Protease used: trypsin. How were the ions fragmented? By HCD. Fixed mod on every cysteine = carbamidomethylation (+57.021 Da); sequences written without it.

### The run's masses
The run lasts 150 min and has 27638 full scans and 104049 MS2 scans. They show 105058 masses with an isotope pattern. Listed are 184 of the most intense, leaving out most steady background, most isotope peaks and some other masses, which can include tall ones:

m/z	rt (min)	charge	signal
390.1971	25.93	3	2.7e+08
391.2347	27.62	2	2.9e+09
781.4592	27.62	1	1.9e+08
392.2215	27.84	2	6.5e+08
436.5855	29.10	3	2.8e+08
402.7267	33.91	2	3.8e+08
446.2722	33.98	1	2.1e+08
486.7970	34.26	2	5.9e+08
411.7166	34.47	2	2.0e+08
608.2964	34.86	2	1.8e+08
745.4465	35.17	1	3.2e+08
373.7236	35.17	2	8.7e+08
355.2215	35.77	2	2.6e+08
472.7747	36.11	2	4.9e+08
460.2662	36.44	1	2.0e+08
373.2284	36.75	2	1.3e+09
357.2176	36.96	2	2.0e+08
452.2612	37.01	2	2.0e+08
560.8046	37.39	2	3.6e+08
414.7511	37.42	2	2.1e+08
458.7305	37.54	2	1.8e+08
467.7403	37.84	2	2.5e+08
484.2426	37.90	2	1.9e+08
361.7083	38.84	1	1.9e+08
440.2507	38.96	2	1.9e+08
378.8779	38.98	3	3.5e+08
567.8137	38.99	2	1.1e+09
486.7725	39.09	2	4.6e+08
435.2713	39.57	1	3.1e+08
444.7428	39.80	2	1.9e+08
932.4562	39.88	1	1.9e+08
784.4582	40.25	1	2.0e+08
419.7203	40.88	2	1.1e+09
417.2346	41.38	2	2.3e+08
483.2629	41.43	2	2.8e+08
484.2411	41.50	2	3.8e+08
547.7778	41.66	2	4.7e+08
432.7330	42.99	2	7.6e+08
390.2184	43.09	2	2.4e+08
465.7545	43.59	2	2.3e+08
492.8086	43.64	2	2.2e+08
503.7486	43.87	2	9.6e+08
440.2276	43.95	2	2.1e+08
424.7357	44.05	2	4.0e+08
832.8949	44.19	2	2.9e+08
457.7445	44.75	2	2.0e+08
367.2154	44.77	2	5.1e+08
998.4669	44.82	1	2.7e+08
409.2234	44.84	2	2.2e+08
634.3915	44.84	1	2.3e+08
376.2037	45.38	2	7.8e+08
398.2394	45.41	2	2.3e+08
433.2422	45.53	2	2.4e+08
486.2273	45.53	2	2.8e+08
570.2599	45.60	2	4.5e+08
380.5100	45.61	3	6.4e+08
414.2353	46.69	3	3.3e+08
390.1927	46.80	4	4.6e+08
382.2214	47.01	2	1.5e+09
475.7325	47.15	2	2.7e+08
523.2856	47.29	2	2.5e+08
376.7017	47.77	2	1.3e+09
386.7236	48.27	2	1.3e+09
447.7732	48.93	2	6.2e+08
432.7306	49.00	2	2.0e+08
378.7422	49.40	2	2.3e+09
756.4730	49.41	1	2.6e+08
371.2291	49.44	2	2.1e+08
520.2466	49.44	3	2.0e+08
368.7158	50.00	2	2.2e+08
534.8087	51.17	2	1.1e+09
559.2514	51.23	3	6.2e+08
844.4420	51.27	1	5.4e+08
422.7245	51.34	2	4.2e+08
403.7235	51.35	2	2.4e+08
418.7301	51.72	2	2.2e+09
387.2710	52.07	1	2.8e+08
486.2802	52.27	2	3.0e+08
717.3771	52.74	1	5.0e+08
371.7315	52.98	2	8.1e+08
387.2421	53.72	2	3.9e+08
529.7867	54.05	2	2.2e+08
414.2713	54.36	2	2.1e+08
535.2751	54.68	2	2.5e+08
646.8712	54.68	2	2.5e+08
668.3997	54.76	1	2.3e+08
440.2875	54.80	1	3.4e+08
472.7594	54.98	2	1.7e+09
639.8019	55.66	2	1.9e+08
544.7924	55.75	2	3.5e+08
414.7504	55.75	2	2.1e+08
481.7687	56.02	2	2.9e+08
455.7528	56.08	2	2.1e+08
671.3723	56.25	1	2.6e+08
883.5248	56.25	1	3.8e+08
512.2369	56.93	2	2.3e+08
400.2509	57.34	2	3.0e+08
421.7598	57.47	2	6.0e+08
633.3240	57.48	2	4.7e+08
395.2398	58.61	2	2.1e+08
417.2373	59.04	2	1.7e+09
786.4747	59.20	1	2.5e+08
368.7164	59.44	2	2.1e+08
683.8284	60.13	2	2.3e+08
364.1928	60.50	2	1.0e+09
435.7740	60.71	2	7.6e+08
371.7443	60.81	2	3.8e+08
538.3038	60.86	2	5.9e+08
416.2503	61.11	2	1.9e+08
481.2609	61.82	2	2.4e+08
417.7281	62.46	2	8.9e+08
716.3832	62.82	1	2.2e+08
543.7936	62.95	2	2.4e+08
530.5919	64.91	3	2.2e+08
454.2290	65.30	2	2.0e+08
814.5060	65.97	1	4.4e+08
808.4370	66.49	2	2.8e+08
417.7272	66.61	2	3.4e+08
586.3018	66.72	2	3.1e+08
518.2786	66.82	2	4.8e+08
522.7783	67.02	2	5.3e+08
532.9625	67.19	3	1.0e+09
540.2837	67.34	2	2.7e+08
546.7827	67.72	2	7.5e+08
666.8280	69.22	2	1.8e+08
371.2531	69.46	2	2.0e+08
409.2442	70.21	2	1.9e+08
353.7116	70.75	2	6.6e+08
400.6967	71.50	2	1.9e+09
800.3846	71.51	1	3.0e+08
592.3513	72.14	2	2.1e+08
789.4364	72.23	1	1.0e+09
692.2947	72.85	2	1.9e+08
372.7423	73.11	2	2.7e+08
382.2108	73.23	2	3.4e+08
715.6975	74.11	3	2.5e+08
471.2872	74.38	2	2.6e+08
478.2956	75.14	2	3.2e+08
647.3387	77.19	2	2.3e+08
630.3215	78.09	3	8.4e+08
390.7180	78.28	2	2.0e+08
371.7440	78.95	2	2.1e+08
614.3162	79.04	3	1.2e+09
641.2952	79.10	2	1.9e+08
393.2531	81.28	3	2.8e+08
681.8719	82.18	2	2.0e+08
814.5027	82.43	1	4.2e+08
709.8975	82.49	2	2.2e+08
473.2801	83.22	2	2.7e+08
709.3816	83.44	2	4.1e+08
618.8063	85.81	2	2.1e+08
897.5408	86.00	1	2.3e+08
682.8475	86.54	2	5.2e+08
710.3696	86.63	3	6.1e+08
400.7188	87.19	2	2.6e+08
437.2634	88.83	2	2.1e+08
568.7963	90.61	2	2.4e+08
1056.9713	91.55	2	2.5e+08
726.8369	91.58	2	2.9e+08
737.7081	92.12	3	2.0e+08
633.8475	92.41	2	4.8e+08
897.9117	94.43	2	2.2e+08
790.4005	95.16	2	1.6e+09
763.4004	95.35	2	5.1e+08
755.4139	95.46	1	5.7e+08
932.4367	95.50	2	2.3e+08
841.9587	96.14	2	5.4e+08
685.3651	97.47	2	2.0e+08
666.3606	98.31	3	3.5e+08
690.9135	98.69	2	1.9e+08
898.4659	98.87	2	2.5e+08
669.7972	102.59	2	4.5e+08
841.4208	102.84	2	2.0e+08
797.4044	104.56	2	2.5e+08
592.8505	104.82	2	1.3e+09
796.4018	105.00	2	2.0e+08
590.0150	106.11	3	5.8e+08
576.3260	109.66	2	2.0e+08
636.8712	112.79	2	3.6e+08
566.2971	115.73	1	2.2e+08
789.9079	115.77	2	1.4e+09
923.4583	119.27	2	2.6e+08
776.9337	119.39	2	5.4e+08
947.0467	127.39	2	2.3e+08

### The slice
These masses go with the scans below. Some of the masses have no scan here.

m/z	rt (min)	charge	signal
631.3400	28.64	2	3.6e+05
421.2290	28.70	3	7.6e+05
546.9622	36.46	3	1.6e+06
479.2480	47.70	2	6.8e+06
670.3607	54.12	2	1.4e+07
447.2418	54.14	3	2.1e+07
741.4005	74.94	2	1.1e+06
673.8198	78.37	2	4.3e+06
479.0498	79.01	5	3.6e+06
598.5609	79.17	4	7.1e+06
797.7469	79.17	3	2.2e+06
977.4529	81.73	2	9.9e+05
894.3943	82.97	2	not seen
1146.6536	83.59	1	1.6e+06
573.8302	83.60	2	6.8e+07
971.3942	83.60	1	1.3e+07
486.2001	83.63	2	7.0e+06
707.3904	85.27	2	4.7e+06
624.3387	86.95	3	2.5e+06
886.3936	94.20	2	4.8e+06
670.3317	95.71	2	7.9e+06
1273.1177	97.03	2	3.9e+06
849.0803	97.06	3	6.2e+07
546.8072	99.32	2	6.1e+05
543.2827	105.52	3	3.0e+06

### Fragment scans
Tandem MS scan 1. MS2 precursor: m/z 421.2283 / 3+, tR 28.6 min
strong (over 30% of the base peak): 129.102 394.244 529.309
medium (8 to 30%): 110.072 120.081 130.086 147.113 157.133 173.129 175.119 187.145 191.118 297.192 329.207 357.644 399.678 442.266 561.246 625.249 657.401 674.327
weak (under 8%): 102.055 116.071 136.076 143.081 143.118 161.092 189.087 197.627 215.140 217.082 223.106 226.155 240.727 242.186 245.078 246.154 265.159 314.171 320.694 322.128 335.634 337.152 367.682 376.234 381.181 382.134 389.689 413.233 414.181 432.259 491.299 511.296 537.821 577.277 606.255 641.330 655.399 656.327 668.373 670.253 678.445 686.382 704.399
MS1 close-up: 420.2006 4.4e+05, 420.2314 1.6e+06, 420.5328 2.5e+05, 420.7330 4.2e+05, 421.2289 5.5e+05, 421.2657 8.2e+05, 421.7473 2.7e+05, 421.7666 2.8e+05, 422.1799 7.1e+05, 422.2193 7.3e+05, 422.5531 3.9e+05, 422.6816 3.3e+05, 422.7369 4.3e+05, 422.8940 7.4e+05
Rank 1: KPAPPPPGMQNK - very strong
Annotated peaks:
ion	m/z
y1-H2O	129.10
y1-NH3	130.09
y1	147.11
b4++	197.63
b2	226.16
b5++	246.15
b3	297.19
b4-H2O	376.23
b4	394.24
b5	491.30
y5	577.28
b7-NH3	668.37
y6	674.33

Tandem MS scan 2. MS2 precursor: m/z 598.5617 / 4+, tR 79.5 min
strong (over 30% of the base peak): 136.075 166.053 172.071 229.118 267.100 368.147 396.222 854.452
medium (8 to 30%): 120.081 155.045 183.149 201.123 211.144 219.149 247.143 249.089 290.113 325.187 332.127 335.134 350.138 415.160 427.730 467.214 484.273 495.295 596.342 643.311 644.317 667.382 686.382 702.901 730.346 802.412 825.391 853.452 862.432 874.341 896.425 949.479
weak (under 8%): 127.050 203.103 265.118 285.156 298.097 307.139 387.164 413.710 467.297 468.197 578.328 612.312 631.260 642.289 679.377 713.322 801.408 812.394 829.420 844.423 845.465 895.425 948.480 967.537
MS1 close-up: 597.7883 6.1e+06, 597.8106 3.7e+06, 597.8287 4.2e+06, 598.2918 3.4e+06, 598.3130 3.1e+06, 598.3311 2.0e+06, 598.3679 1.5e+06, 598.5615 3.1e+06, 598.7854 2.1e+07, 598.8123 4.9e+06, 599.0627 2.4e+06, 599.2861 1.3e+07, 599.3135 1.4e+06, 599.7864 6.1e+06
Rank 1: CHGLYAGDIALRPEILAEHQK - moderate
Annotated peaks:
ion	m/z
Y immonium	136.08
b2	298.10
b4	468.20
y8++	484.27
y5	612.31
b5	631.26
y11++	667.38
y12++	702.90
y15++	845.47
b8	874.34
y8	967.54

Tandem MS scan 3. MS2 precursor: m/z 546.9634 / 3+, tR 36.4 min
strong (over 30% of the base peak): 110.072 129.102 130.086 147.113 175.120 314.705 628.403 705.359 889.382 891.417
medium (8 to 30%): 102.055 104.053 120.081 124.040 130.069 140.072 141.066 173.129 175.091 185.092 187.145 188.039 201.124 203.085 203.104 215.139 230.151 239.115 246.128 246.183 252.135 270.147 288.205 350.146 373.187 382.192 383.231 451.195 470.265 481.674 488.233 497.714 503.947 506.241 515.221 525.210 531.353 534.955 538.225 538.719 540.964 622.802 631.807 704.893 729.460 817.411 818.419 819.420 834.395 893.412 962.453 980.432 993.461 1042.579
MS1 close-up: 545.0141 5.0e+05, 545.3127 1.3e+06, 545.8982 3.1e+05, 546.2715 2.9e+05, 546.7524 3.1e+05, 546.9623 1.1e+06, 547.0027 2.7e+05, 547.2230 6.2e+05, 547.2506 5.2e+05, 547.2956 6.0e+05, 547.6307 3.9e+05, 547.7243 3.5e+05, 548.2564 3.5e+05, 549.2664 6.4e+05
Rank 1: ETHTKPSETPATIVK - very strong
Annotated peaks:
ion	m/z
a1	102.06
H immonium	110.07
y1-H2O	129.10
y1-NH3	130.09
y1	147.11
a2	203.10
y2	246.18
int TPA-H2O	252.14
int TPA	270.15
y6++	314.71
b3-H2O	350.15
b7-H2O++	382.19
int PATI	383.23
b4-H2O	451.20
y13+++	470.27
y14+++	503.95
b9++	506.24
y5	531.35
prec-H2O+++	540.96
y6	628.40
b12-H2O++	631.81
y13++	704.89
y7	729.46
b8-NH3	893.41
b9-H2O	993.46
y10	1042.58

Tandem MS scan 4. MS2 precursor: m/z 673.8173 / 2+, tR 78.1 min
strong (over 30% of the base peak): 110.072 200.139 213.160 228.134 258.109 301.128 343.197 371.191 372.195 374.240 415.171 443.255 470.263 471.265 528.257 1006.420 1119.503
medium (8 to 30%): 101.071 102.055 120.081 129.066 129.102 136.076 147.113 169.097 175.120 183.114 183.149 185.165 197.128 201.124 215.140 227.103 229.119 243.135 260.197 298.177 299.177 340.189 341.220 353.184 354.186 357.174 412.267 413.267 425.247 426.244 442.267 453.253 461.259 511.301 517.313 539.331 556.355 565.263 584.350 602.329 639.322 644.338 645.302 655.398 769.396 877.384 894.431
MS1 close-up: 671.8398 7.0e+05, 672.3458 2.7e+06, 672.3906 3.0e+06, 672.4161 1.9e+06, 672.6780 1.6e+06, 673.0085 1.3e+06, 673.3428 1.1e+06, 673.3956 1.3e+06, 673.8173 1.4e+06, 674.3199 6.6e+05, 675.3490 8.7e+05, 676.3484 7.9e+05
Rank 1: NLLEDDEEELK - very strong
Annotated peaks:
ion	m/z
E immonium	102.06
y1-H2O	129.10
y1	147.11
a2	200.14
b2	228.13
y2	260.20
b3	341.22
a4	442.27
b4	470.26
y7	877.38
y8	1006.42
y9	1119.50

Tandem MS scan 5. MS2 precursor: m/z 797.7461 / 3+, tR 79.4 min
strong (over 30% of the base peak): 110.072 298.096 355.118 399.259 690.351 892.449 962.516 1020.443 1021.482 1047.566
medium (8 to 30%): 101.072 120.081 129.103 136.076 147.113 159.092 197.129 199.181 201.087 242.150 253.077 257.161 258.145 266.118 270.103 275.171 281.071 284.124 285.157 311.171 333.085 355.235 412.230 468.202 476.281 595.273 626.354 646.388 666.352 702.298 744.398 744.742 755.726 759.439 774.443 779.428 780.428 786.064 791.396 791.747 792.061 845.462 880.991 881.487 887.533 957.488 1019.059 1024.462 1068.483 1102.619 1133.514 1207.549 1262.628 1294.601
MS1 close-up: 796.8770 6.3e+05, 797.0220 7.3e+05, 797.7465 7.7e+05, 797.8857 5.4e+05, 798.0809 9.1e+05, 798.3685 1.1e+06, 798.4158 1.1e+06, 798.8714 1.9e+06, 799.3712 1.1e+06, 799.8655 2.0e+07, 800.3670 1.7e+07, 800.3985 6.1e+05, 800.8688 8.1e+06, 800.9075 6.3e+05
Rank 1: CHGLYAGDIALRPEILAEHQK - strong
Annotated peaks:
ion	m/z
Q immonium	101.07
H immonium	110.07
y1-H2O	129.10
Y immonium	136.08
y1	147.11
int AE	201.09
y2-H2O	257.16
y2-NH3	258.15
a2	270.10
y2	275.17
b2	298.10
b3	355.12
y3	412.23
b4	468.20
b6	702.30
y20+++	744.40
y13++	759.44
prec-H2O+++	791.75
y15++	845.46
y16++	880.99
y16++ 13C	881.49
y17++	962.52
y18++	1019.06
y19++	1047.57

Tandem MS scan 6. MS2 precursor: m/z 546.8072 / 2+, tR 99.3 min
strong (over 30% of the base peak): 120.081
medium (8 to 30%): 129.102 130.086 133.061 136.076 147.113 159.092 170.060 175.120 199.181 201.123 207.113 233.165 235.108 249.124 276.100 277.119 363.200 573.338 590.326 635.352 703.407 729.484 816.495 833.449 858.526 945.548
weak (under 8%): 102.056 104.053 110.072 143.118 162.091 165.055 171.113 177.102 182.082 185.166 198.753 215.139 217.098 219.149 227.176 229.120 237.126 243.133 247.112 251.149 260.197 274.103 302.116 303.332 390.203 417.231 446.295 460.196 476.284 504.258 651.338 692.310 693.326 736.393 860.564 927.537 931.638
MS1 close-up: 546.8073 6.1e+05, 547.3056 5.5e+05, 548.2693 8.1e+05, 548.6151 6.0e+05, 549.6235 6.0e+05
Rank 1: FELLNLTSR - very strong
Annotated peaks:
ion	m/z
E immonium	102.06
F immonium	120.08
y1	175.12
a2	249.12
b2	277.12
y3	363.20
b3	390.20
y4	476.28
y5	590.33
y6	703.41
y7	816.50

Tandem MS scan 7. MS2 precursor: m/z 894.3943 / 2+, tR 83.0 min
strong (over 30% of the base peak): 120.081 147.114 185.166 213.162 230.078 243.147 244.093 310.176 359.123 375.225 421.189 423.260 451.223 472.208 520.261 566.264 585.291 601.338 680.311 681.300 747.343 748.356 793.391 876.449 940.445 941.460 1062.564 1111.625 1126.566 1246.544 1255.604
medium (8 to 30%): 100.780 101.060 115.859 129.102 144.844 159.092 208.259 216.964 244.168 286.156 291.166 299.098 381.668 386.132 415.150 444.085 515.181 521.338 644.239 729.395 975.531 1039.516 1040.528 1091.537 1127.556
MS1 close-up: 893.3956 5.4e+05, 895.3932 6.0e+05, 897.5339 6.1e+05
Rank 1: DNSSEESVFLNGM[Oxidation]AGSK - very strong
Annotated peaks:
ion	m/z
F immonium	120.08
y1-H2O	129.10
y1	147.11
b2	230.08
y3	291.17
b3-H2O	299.10
b4-H2O	386.13
b5-H2O	515.18
y10++	520.26
y6	566.26
y7	680.31
y8-CH4SO	729.40
y8	793.39
y9	940.45
y10-CH4SO	975.53
y10	1039.52
y10 13C	1040.53
y11-CH4SO	1062.56
y11	1126.57
y12	1255.60

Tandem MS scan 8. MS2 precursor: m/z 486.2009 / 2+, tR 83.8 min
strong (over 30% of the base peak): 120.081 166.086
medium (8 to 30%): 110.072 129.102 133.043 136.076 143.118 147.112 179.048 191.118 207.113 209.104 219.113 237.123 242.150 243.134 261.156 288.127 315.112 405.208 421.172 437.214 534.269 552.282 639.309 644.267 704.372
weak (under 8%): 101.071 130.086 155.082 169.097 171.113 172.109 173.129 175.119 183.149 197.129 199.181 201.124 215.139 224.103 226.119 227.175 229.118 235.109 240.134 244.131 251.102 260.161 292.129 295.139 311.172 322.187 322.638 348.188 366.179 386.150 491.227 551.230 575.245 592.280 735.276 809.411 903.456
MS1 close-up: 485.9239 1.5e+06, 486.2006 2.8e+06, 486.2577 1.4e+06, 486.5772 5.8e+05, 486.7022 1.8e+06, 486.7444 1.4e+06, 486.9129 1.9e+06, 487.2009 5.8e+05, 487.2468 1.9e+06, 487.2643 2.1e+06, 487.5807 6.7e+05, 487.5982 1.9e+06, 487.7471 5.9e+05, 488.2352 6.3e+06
Rank 1: FASDPGCAF - very strong
Annotated peaks:
ion	m/z
F immonium	120.08
C(cam) immonium	133.04
y1	166.09
a2	191.12
b2	219.11
y2	237.12
int PGC	315.11
int PGCA	386.15
b4	421.17
y5	551.23
b6	575.25
b7	735.28

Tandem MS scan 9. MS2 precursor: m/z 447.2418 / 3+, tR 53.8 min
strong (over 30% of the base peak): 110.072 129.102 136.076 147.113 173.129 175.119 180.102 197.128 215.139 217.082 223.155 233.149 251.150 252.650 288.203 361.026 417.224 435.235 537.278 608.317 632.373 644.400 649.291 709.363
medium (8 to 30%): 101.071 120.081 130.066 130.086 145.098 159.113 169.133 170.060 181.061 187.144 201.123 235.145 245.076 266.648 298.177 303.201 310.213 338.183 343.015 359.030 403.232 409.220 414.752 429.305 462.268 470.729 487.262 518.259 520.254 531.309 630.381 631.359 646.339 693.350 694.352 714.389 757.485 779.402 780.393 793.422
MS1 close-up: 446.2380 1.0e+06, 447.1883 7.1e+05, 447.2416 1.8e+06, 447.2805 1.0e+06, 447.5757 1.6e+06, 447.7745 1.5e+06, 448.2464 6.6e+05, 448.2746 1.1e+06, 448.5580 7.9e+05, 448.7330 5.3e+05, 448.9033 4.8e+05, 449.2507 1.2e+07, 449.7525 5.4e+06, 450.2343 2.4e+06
Rank 1: HLPSPVTAQAYR - very strong
Annotated peaks:
ion	m/z
Q immonium	101.07
H immonium	110.07
Y immonium	136.08
int PV-CO	169.13
int VT-CO	173.13
y1	175.12
int PV	197.13
int VT	201.12
a2	223.16
b2	251.15
b5++	266.65
int LPS	298.18
y2	338.18
y3	409.22
b4-H2O	417.22
b4	435.24
y4-NH3	520.25
y4	537.28
y5	608.32
b6	631.36
y6	709.36
b7-H2O	714.39

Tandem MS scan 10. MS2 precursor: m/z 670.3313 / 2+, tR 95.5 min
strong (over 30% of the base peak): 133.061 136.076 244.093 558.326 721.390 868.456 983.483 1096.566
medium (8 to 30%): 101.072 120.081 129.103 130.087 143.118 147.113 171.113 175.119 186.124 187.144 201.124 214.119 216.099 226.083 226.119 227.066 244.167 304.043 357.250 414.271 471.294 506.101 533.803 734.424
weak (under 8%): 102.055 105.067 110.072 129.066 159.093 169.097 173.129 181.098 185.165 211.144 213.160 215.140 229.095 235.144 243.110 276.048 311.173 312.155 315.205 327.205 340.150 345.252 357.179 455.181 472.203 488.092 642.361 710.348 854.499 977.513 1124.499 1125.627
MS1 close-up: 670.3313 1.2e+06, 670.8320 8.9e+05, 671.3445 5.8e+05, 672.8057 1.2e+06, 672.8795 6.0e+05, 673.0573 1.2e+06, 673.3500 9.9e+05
Rank 1: DQLDFYSGGPLK - very strong
Annotated peaks:
ion	m/z
Q immonium	101.07
F immonium	120.08
y1-H2O	129.10
y1-NH3	130.09
Y immonium	136.08
y1	147.11
int PL	211.14
a2	216.10
b2-H2O	226.08
b2-NH3	227.07
b2	244.09
b3-NH3	340.15
b3	357.18
y3	357.25
y4	414.27
b4-NH3	455.18
y5	471.29
b4	472.20
y6	558.33
y7	721.39
y8	868.46
y9	983.48
y10	1096.57

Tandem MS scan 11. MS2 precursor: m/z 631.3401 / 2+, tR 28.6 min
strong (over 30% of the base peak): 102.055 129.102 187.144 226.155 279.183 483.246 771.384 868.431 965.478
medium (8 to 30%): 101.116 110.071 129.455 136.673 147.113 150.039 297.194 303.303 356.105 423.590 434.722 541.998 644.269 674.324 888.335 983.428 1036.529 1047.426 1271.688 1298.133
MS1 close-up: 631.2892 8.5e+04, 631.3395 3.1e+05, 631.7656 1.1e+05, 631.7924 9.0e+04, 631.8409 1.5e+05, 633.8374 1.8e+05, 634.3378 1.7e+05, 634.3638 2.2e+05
Same neutral mass as scan 1, at another charge and at about the same time. Recurring here: scan 1's b2, b3, y1 and y6.
Rank 1: KPAPPPPGMQNK - very strong
Annotated peaks:
ion	m/z
y1-H2O	129.10
y1	147.11
b2	226.16
b3-H2O	279.18
b3	297.19
y8++	434.72
y9++	483.25
y6	674.32
y7	771.38
y8	868.43
y9	965.48
y10	1036.53

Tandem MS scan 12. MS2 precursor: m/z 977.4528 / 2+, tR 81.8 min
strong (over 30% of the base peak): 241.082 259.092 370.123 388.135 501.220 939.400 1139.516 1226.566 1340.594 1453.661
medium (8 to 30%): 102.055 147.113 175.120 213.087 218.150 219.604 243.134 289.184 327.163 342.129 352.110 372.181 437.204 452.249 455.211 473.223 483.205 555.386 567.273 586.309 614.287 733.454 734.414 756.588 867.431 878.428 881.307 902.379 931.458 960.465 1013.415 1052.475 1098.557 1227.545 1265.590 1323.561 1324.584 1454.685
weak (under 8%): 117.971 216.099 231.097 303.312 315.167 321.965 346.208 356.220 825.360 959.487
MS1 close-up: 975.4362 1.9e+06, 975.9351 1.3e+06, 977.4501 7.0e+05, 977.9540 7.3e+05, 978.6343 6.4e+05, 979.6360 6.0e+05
Rank 1: EEELINSSINEEDYAAK - very strong
Annotated peaks:
ion	m/z
a1	102.06
y1	147.11
y2	218.15
a2	231.10
b2-H2O	241.08
int EL	243.13
b2	259.09
y3	289.18
int INS	315.17
int ELI	356.22
b3-H2O	370.12
b3	388.14
y4	452.25
a4	473.22
b4-H2O	483.21
b4	501.22
y5	567.27
y7	825.36
y8	939.40
y9	1052.48
y10	1139.52
y11	1226.57
y12-NH3	1323.56
y12	1340.59
y13	1453.66

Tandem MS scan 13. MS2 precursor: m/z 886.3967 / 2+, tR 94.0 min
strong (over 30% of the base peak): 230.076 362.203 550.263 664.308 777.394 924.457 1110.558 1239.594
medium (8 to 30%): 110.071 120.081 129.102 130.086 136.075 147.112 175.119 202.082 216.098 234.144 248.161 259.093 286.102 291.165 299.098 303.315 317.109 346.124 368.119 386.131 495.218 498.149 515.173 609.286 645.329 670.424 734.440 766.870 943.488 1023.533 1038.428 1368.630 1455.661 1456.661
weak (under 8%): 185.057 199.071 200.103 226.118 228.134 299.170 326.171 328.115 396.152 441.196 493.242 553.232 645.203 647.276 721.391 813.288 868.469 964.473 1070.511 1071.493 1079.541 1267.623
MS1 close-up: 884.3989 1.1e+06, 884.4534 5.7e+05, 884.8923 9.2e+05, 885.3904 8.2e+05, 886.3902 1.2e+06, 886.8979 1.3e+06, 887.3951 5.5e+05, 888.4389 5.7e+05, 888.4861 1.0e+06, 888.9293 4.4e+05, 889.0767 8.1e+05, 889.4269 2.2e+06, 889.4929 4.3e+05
Relative to scan 7, the neutral mass is about 16.00 Da lighter. Recurring here: scan 7's b2, y1 and y3. Moved by the same mass: that scan's y6 to 550.26, y7 to 664.31, y8 to 777.39, y9 to 924.46, y10 to 1023.53.
Rank 1: DNSSEESVFLNGMAGSK - very strong
Annotated peaks:
ion	m/z
F immonium	120.08
y1-H2O	129.10
y1-NH3	130.09
y1	147.11
a2	202.08
int AGS	216.10
int LN	228.13
b2	230.08
y2	234.14
int EE	259.09
y3	291.17
b3-H2O	299.10
b3	317.11
int SEE-H2O	328.12
int SEE	346.12
y4	362.20
b4-H2O	386.13
y5	493.24
b5-H2O	515.17
y6	550.26
b6-NH3	645.20
y7-NH3	647.28
y7	664.31
y8	777.39
y9	924.46
y10	1023.53
y11	1110.56
y12	1239.59
y13	1368.63
y14	1455.66
y14 13C	1456.66

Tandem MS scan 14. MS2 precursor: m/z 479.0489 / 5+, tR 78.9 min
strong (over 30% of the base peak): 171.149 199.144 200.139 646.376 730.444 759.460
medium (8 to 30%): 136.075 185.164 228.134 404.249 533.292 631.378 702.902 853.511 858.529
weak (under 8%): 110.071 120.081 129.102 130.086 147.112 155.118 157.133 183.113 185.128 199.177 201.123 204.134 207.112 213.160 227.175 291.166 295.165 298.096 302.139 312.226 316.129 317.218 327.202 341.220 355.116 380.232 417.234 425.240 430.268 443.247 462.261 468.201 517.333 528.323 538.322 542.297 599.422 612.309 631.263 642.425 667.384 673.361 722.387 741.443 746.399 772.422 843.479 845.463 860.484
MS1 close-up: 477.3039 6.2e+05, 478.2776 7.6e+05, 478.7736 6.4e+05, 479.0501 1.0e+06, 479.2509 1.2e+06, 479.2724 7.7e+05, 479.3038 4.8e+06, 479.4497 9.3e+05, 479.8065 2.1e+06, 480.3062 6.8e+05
The same neutral mass as scan 5, at another charge. The peaks in common include scan 5's b2, b3, b4, y1 and y15++.
Rank 1: CHGLYAGDIALRPEILAEHQK - strong
Annotated peaks:
ion	m/z
H immonium	110.07
y1-H2O	129.10
y1-NH3	130.09
Y immonium	136.08
y1	147.11
b2	298.10
b3	355.12
b4	468.20
y5	612.31
b5	631.26
y11++	667.38
y12++	702.90
y15++	845.46

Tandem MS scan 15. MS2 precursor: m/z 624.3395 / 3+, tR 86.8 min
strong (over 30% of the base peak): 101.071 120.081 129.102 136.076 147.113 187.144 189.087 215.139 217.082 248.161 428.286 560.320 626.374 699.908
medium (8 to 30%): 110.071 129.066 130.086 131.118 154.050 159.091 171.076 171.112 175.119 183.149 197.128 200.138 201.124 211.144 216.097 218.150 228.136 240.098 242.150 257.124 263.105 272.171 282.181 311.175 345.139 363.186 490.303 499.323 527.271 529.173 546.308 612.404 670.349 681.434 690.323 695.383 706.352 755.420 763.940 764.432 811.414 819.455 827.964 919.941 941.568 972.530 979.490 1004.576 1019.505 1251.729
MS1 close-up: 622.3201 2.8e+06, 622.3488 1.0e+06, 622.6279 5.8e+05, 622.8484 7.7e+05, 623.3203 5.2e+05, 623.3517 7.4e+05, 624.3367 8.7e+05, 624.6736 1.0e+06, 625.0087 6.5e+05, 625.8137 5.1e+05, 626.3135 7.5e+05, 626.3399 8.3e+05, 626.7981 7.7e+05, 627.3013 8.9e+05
Rank 1: SEQQFPGRPLAIALDTK - very strong
Annotated peaks:
ion	m/z
Q immonium	101.07
F immonium	120.08
y1-H2O	129.10
y1-NH3	130.09
y1	147.11
a2	189.09
b2	217.08
y2	248.16
int PLA	282.18
b3	345.14
y3	363.19
y12++	626.37
y13++	699.91
y14-NH3++	755.42
y14++	763.94
y15-NH3++	819.46
y15++	827.96
y9	941.57
y12	1251.73

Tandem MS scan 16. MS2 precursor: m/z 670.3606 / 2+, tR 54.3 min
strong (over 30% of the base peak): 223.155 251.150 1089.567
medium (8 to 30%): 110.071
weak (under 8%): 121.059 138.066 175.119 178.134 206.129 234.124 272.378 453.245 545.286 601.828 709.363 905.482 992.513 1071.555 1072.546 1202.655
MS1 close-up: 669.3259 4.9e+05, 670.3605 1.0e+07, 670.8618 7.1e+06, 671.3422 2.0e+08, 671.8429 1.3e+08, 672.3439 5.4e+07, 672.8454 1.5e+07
Same neutral mass as scan 9, at another charge and at about the same time. Shared peaks include that scan's b2, y1 and y6.
Rank 1: HLPSPVTAQAYR - very strong
Annotated peaks:
ion	m/z
H immonium	110.07
y1	175.12
a2	223.16
b2	251.15
y8++	453.25
y10++	545.29
y11++	601.83
y6	709.36
y8	905.48
y9	992.51
y10-H2O	1071.56
y10-NH3	1072.55
y10	1089.57
y11	1202.66

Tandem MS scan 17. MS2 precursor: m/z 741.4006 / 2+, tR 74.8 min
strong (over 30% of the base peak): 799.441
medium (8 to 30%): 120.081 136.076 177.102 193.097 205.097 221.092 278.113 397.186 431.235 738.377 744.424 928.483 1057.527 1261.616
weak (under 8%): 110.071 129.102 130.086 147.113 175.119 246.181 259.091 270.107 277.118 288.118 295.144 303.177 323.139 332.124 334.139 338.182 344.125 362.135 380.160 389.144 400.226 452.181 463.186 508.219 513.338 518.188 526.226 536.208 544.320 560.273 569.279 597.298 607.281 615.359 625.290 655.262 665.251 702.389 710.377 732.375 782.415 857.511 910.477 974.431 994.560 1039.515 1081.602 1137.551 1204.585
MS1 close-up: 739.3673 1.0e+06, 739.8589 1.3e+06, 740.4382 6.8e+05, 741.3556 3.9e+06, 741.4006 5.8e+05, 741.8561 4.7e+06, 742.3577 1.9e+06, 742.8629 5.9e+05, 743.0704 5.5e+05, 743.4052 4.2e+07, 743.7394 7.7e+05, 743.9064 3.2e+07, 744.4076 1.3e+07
Rank 1: ATDLSHIPTNSVVK - very strong
Annotated peaks:
ion	m/z
H immonium	110.07
y1-H2O	129.10
y1-NH3	130.09
y1	147.11
y2	246.18
b3-H2O	270.11
b3	288.12
b11-H2O++	560.27
b11++	569.28
a6	597.30
b6-H2O	607.28
b6	625.29
b7	738.38
y7	744.42
y8	857.51
y9	994.56
y10	1081.60
b11	1137.55

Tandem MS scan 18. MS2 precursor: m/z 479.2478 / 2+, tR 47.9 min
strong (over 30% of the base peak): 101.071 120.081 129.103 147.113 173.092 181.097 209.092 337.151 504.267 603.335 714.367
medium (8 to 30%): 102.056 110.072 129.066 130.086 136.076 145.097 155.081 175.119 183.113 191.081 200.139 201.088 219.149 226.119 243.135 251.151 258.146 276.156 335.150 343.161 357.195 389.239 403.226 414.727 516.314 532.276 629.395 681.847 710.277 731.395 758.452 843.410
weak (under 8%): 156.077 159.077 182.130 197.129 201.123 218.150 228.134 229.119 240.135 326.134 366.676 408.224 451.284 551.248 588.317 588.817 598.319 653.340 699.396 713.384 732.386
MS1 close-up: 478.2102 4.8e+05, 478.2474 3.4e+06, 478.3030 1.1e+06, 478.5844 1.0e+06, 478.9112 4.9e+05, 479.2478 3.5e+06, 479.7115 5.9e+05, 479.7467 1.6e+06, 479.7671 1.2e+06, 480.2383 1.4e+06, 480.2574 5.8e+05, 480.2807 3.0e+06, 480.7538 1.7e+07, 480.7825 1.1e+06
Rank 1: EPQVDLEK - very strong
Annotated peaks:
ion	m/z
Q immonium	101.07
a1	102.06
y1-H2O	129.10
y1-NH3	130.09
y1	147.11
int QV-CO	200.14
int DL-CO	201.12
b2-H2O	209.09
int PQ	226.12
int QV	228.13
int DL	229.12
int LE	243.14
y2-H2O	258.15
y2	276.16
b3-H2O	337.15
int QVD	343.16
y6-H2O++	357.20
y3	389.24
y7++	414.73
y4	504.27
b5-H2O	551.25
y5	603.34
y6-H2O	713.38
y6-NH3	714.37
y6	731.40

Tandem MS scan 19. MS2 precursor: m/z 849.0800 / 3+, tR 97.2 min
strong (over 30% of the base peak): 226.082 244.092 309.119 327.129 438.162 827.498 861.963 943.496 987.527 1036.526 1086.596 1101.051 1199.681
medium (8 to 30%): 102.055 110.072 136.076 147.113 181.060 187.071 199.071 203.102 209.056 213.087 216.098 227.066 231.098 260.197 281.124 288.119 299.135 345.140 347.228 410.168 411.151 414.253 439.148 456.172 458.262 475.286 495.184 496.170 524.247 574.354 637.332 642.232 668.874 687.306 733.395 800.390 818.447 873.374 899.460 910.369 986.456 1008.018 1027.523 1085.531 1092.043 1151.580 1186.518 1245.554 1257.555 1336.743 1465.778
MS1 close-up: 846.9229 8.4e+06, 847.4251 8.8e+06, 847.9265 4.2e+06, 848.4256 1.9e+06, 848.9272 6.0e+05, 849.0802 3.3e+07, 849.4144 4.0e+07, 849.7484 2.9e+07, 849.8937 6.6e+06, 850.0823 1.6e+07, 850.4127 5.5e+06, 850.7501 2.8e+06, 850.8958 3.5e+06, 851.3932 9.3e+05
Rank 1: ENTEGEYSGIEHIVCPGVVQSIK - very strong
Annotated peaks:
ion	m/z
a1	102.06
H immonium	110.07
Y immonium	136.08
y1	147.11
int EG	187.07
int TE-CO	203.10
int TE-H2O	213.09
a2	216.10
b2-H2O	226.08
b2-NH3	227.07
int TE	231.10
b2	244.09
y2	260.20
int TEG	288.12
b3-H2O	327.13
b3	345.14
y3	347.23
y8++	414.25
b4-H2O	456.17
y4-NH3	458.26
y4	475.29
y5	574.35
b6-H2O	642.23
y12++	668.87
y13++	733.40
y15++	818.45
y8	827.50
y16++	861.96
y17++	943.50
y9	987.53
y18++	1008.02
y19-H2O++	1027.52
y19++	1036.53
y10	1086.60
y20-H2O++	1092.04
y20++	1101.05
y21++	1151.58
y11	1199.68
y12	1336.74
y13	1465.78

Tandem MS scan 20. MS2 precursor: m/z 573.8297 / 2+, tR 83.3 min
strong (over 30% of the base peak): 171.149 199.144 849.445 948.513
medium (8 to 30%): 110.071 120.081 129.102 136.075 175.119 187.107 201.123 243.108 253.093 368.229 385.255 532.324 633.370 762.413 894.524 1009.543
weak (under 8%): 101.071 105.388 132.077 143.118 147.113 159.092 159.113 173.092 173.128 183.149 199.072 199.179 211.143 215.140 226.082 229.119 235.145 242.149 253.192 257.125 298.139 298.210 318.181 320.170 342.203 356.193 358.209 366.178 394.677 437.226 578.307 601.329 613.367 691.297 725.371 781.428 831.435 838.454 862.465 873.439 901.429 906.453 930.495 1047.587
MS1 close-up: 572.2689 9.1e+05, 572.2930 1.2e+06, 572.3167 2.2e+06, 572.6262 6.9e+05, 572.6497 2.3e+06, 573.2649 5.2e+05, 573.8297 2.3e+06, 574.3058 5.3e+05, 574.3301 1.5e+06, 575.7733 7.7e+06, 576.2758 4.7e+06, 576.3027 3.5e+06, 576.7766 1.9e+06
Rank 1: VVVSETFPLR - very strong
Annotated peaks:
ion	m/z
F immonium	120.08
int VS-CO	159.11
a2	171.15
y1	175.12
int PL-CO	183.15
int VS	187.11
b2	199.14
int PL	211.14
b3	298.21
y3-NH3	368.23
y3	385.26
y4	532.32
y5	633.37
y7-H2O	831.44
y7	849.45
y8-H2O	930.50
y8	948.51
y9	1047.59

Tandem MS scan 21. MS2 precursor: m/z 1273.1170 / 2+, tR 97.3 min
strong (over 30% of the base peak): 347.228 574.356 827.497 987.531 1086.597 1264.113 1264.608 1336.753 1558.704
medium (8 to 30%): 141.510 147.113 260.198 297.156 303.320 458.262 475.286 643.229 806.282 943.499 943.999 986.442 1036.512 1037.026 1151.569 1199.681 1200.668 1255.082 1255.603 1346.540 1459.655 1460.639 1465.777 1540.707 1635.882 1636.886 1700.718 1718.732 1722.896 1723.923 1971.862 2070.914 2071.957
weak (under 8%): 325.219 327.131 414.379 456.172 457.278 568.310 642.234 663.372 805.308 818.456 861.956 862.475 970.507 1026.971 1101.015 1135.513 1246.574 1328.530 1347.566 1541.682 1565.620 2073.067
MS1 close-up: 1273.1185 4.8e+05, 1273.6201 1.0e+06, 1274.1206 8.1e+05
The same neutral mass as scan 19, at another charge and at about the same time. Recurring here: that scan's y11, y12, y13, y15++, y16++, y17++, y19++ and y21++.
Rank 1: ENTEGEYSGIEHIVCPGVVQSIK - very strong
Annotated peaks:
ion	m/z
y1	147.11
y2	260.20
b3-H2O	327.13
y3	347.23
b4-H2O	456.17
y4-H2O	457.28
y4-NH3	458.26
y4	475.29
int PGVVQS	568.31
y5	574.36
b6-H2O	642.23
b6-NH3	643.23
b7-H2O	805.31
b7-NH3	806.28
y15++	818.46
y8	827.50
y16++	861.96
y17++	943.50
y17++ 13C	944.00
y9-NH3	970.51
b18++	986.44
y9	987.53
b19-H2O++	1026.97
y19++	1036.51
y10	1086.60
y21++	1151.57
y11	1199.68
prec-H2O++	1264.11
prec-NH3++	1264.61
b12-H2O	1328.53
y12	1336.75
b12	1346.54
b13	1459.66
y13	1465.78
b14-H2O	1540.71
b14-NH3	1541.68
b14	1558.70
y15	1635.88
y15 13C	1636.89
b15-H2O	1700.72
b15	1718.73
y16	1722.90
b18	1971.86
b19	2070.91

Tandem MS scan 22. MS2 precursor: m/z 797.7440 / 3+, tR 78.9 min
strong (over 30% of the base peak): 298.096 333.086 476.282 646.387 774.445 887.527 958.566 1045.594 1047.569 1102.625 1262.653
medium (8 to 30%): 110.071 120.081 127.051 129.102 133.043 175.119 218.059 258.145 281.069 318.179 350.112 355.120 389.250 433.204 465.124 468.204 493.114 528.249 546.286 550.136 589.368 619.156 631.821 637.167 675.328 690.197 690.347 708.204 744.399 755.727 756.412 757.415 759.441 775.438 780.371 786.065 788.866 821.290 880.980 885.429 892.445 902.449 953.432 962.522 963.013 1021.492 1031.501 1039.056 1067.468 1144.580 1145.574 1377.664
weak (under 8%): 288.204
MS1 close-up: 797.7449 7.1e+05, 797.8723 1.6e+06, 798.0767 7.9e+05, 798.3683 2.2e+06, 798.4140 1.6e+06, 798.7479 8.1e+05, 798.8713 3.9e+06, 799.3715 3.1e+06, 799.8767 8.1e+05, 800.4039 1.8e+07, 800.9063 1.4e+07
The same neutral mass as scan 14, in a different charge state and at about the same time. Recurring here: scan 14's b2, b3 and b4.
Rank 1: CHGLYAGDIALRPEILAEHQK - strong
Annotated peaks:
ion	m/z
H immonium	110.07
y1-H2O	129.10
a1	133.04
y2-NH3	258.15
b2	298.10
b3	355.12
b4	468.20
y20+++	744.40
y13++	759.44
y16++	880.98
y17++	962.52
y19-NH3++	1039.06
y19++	1047.57

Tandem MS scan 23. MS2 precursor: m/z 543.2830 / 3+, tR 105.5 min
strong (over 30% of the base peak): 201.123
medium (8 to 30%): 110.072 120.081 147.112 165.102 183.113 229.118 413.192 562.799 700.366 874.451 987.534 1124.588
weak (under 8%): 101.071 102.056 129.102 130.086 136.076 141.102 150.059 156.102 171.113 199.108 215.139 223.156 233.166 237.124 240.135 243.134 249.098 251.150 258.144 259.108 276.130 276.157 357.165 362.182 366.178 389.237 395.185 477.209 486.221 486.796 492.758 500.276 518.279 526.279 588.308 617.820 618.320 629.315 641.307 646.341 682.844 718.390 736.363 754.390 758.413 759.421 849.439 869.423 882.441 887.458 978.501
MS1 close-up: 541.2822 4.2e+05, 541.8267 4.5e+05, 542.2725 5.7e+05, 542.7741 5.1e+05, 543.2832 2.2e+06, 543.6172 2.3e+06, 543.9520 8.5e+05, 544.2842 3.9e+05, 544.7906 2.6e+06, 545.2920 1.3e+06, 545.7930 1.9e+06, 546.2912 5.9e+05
Rank 1: DLFQHIDIQELEK - very strong
Annotated peaks:
ion	m/z
Q immonium	101.07
E immonium	102.06
H immonium	110.07
F immonium	120.08
y1-H2O	129.10
y1-NH3	130.09
y1	147.11
a2	201.12
int EL-CO	215.14
int HI-CO	223.16
b2	229.12
int EL	243.13
int HI	251.15
y2-H2O	258.14
y2	276.16
int HID	366.18
y3	389.24
int FQH	413.19
int DIQE	486.22
y4-H2O	500.28
y4	518.28
int LFQH	526.28
y9++	562.80
y10-H2O++	617.82
y10-NH3++	618.32
y5-NH3	629.32
b5	641.31
y5	646.34
y11++	700.37
b6-H2O	736.36
b6	754.39
y6	759.42
b7	869.42
y7	874.45
y8	987.53
y9	1124.59

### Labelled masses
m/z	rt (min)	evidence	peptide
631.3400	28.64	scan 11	KPAPPPPGMQNK
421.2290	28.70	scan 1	KPAPPPPGMQNK
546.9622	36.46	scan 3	ETHTKPSETPATIVK
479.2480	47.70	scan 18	EPQVDLEK
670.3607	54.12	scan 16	HLPSPVTAQAYR
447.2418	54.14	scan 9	HLPSPVTAQAYR
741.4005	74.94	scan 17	ATDLSHIPTNSVVK
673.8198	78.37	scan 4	NLLEDDEEELK
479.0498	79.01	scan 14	CHGLYAGDIALRPEILAEHQK
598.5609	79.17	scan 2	CHGLYAGDIALRPEILAEHQK (uncertain)
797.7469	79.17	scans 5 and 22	CHGLYAGDIALRPEILAEHQK
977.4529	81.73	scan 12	EEELINSSINEEDYAAK
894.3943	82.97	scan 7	DNSSEESVFLNGM[Oxidation]AGSK
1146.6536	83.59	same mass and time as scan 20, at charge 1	VVVSETFPLR
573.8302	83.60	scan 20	VVVSETFPLR
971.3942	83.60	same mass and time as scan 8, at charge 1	FASDPGCAF
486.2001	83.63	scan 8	FASDPGCAF
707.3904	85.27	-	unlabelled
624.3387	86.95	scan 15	SEQQFPGRPLAIALDTK
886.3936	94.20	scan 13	DNSSEESVFLNGMAGSK
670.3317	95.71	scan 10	DQLDFYSGGPLK
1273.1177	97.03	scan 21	ENTEGEYSGIEHIVCPGVVQSIK
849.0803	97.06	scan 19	ENTEGEYSGIEHIVCPGVVQSIK
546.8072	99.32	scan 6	FELLNLTSR
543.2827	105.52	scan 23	DLFQHIDIQELEK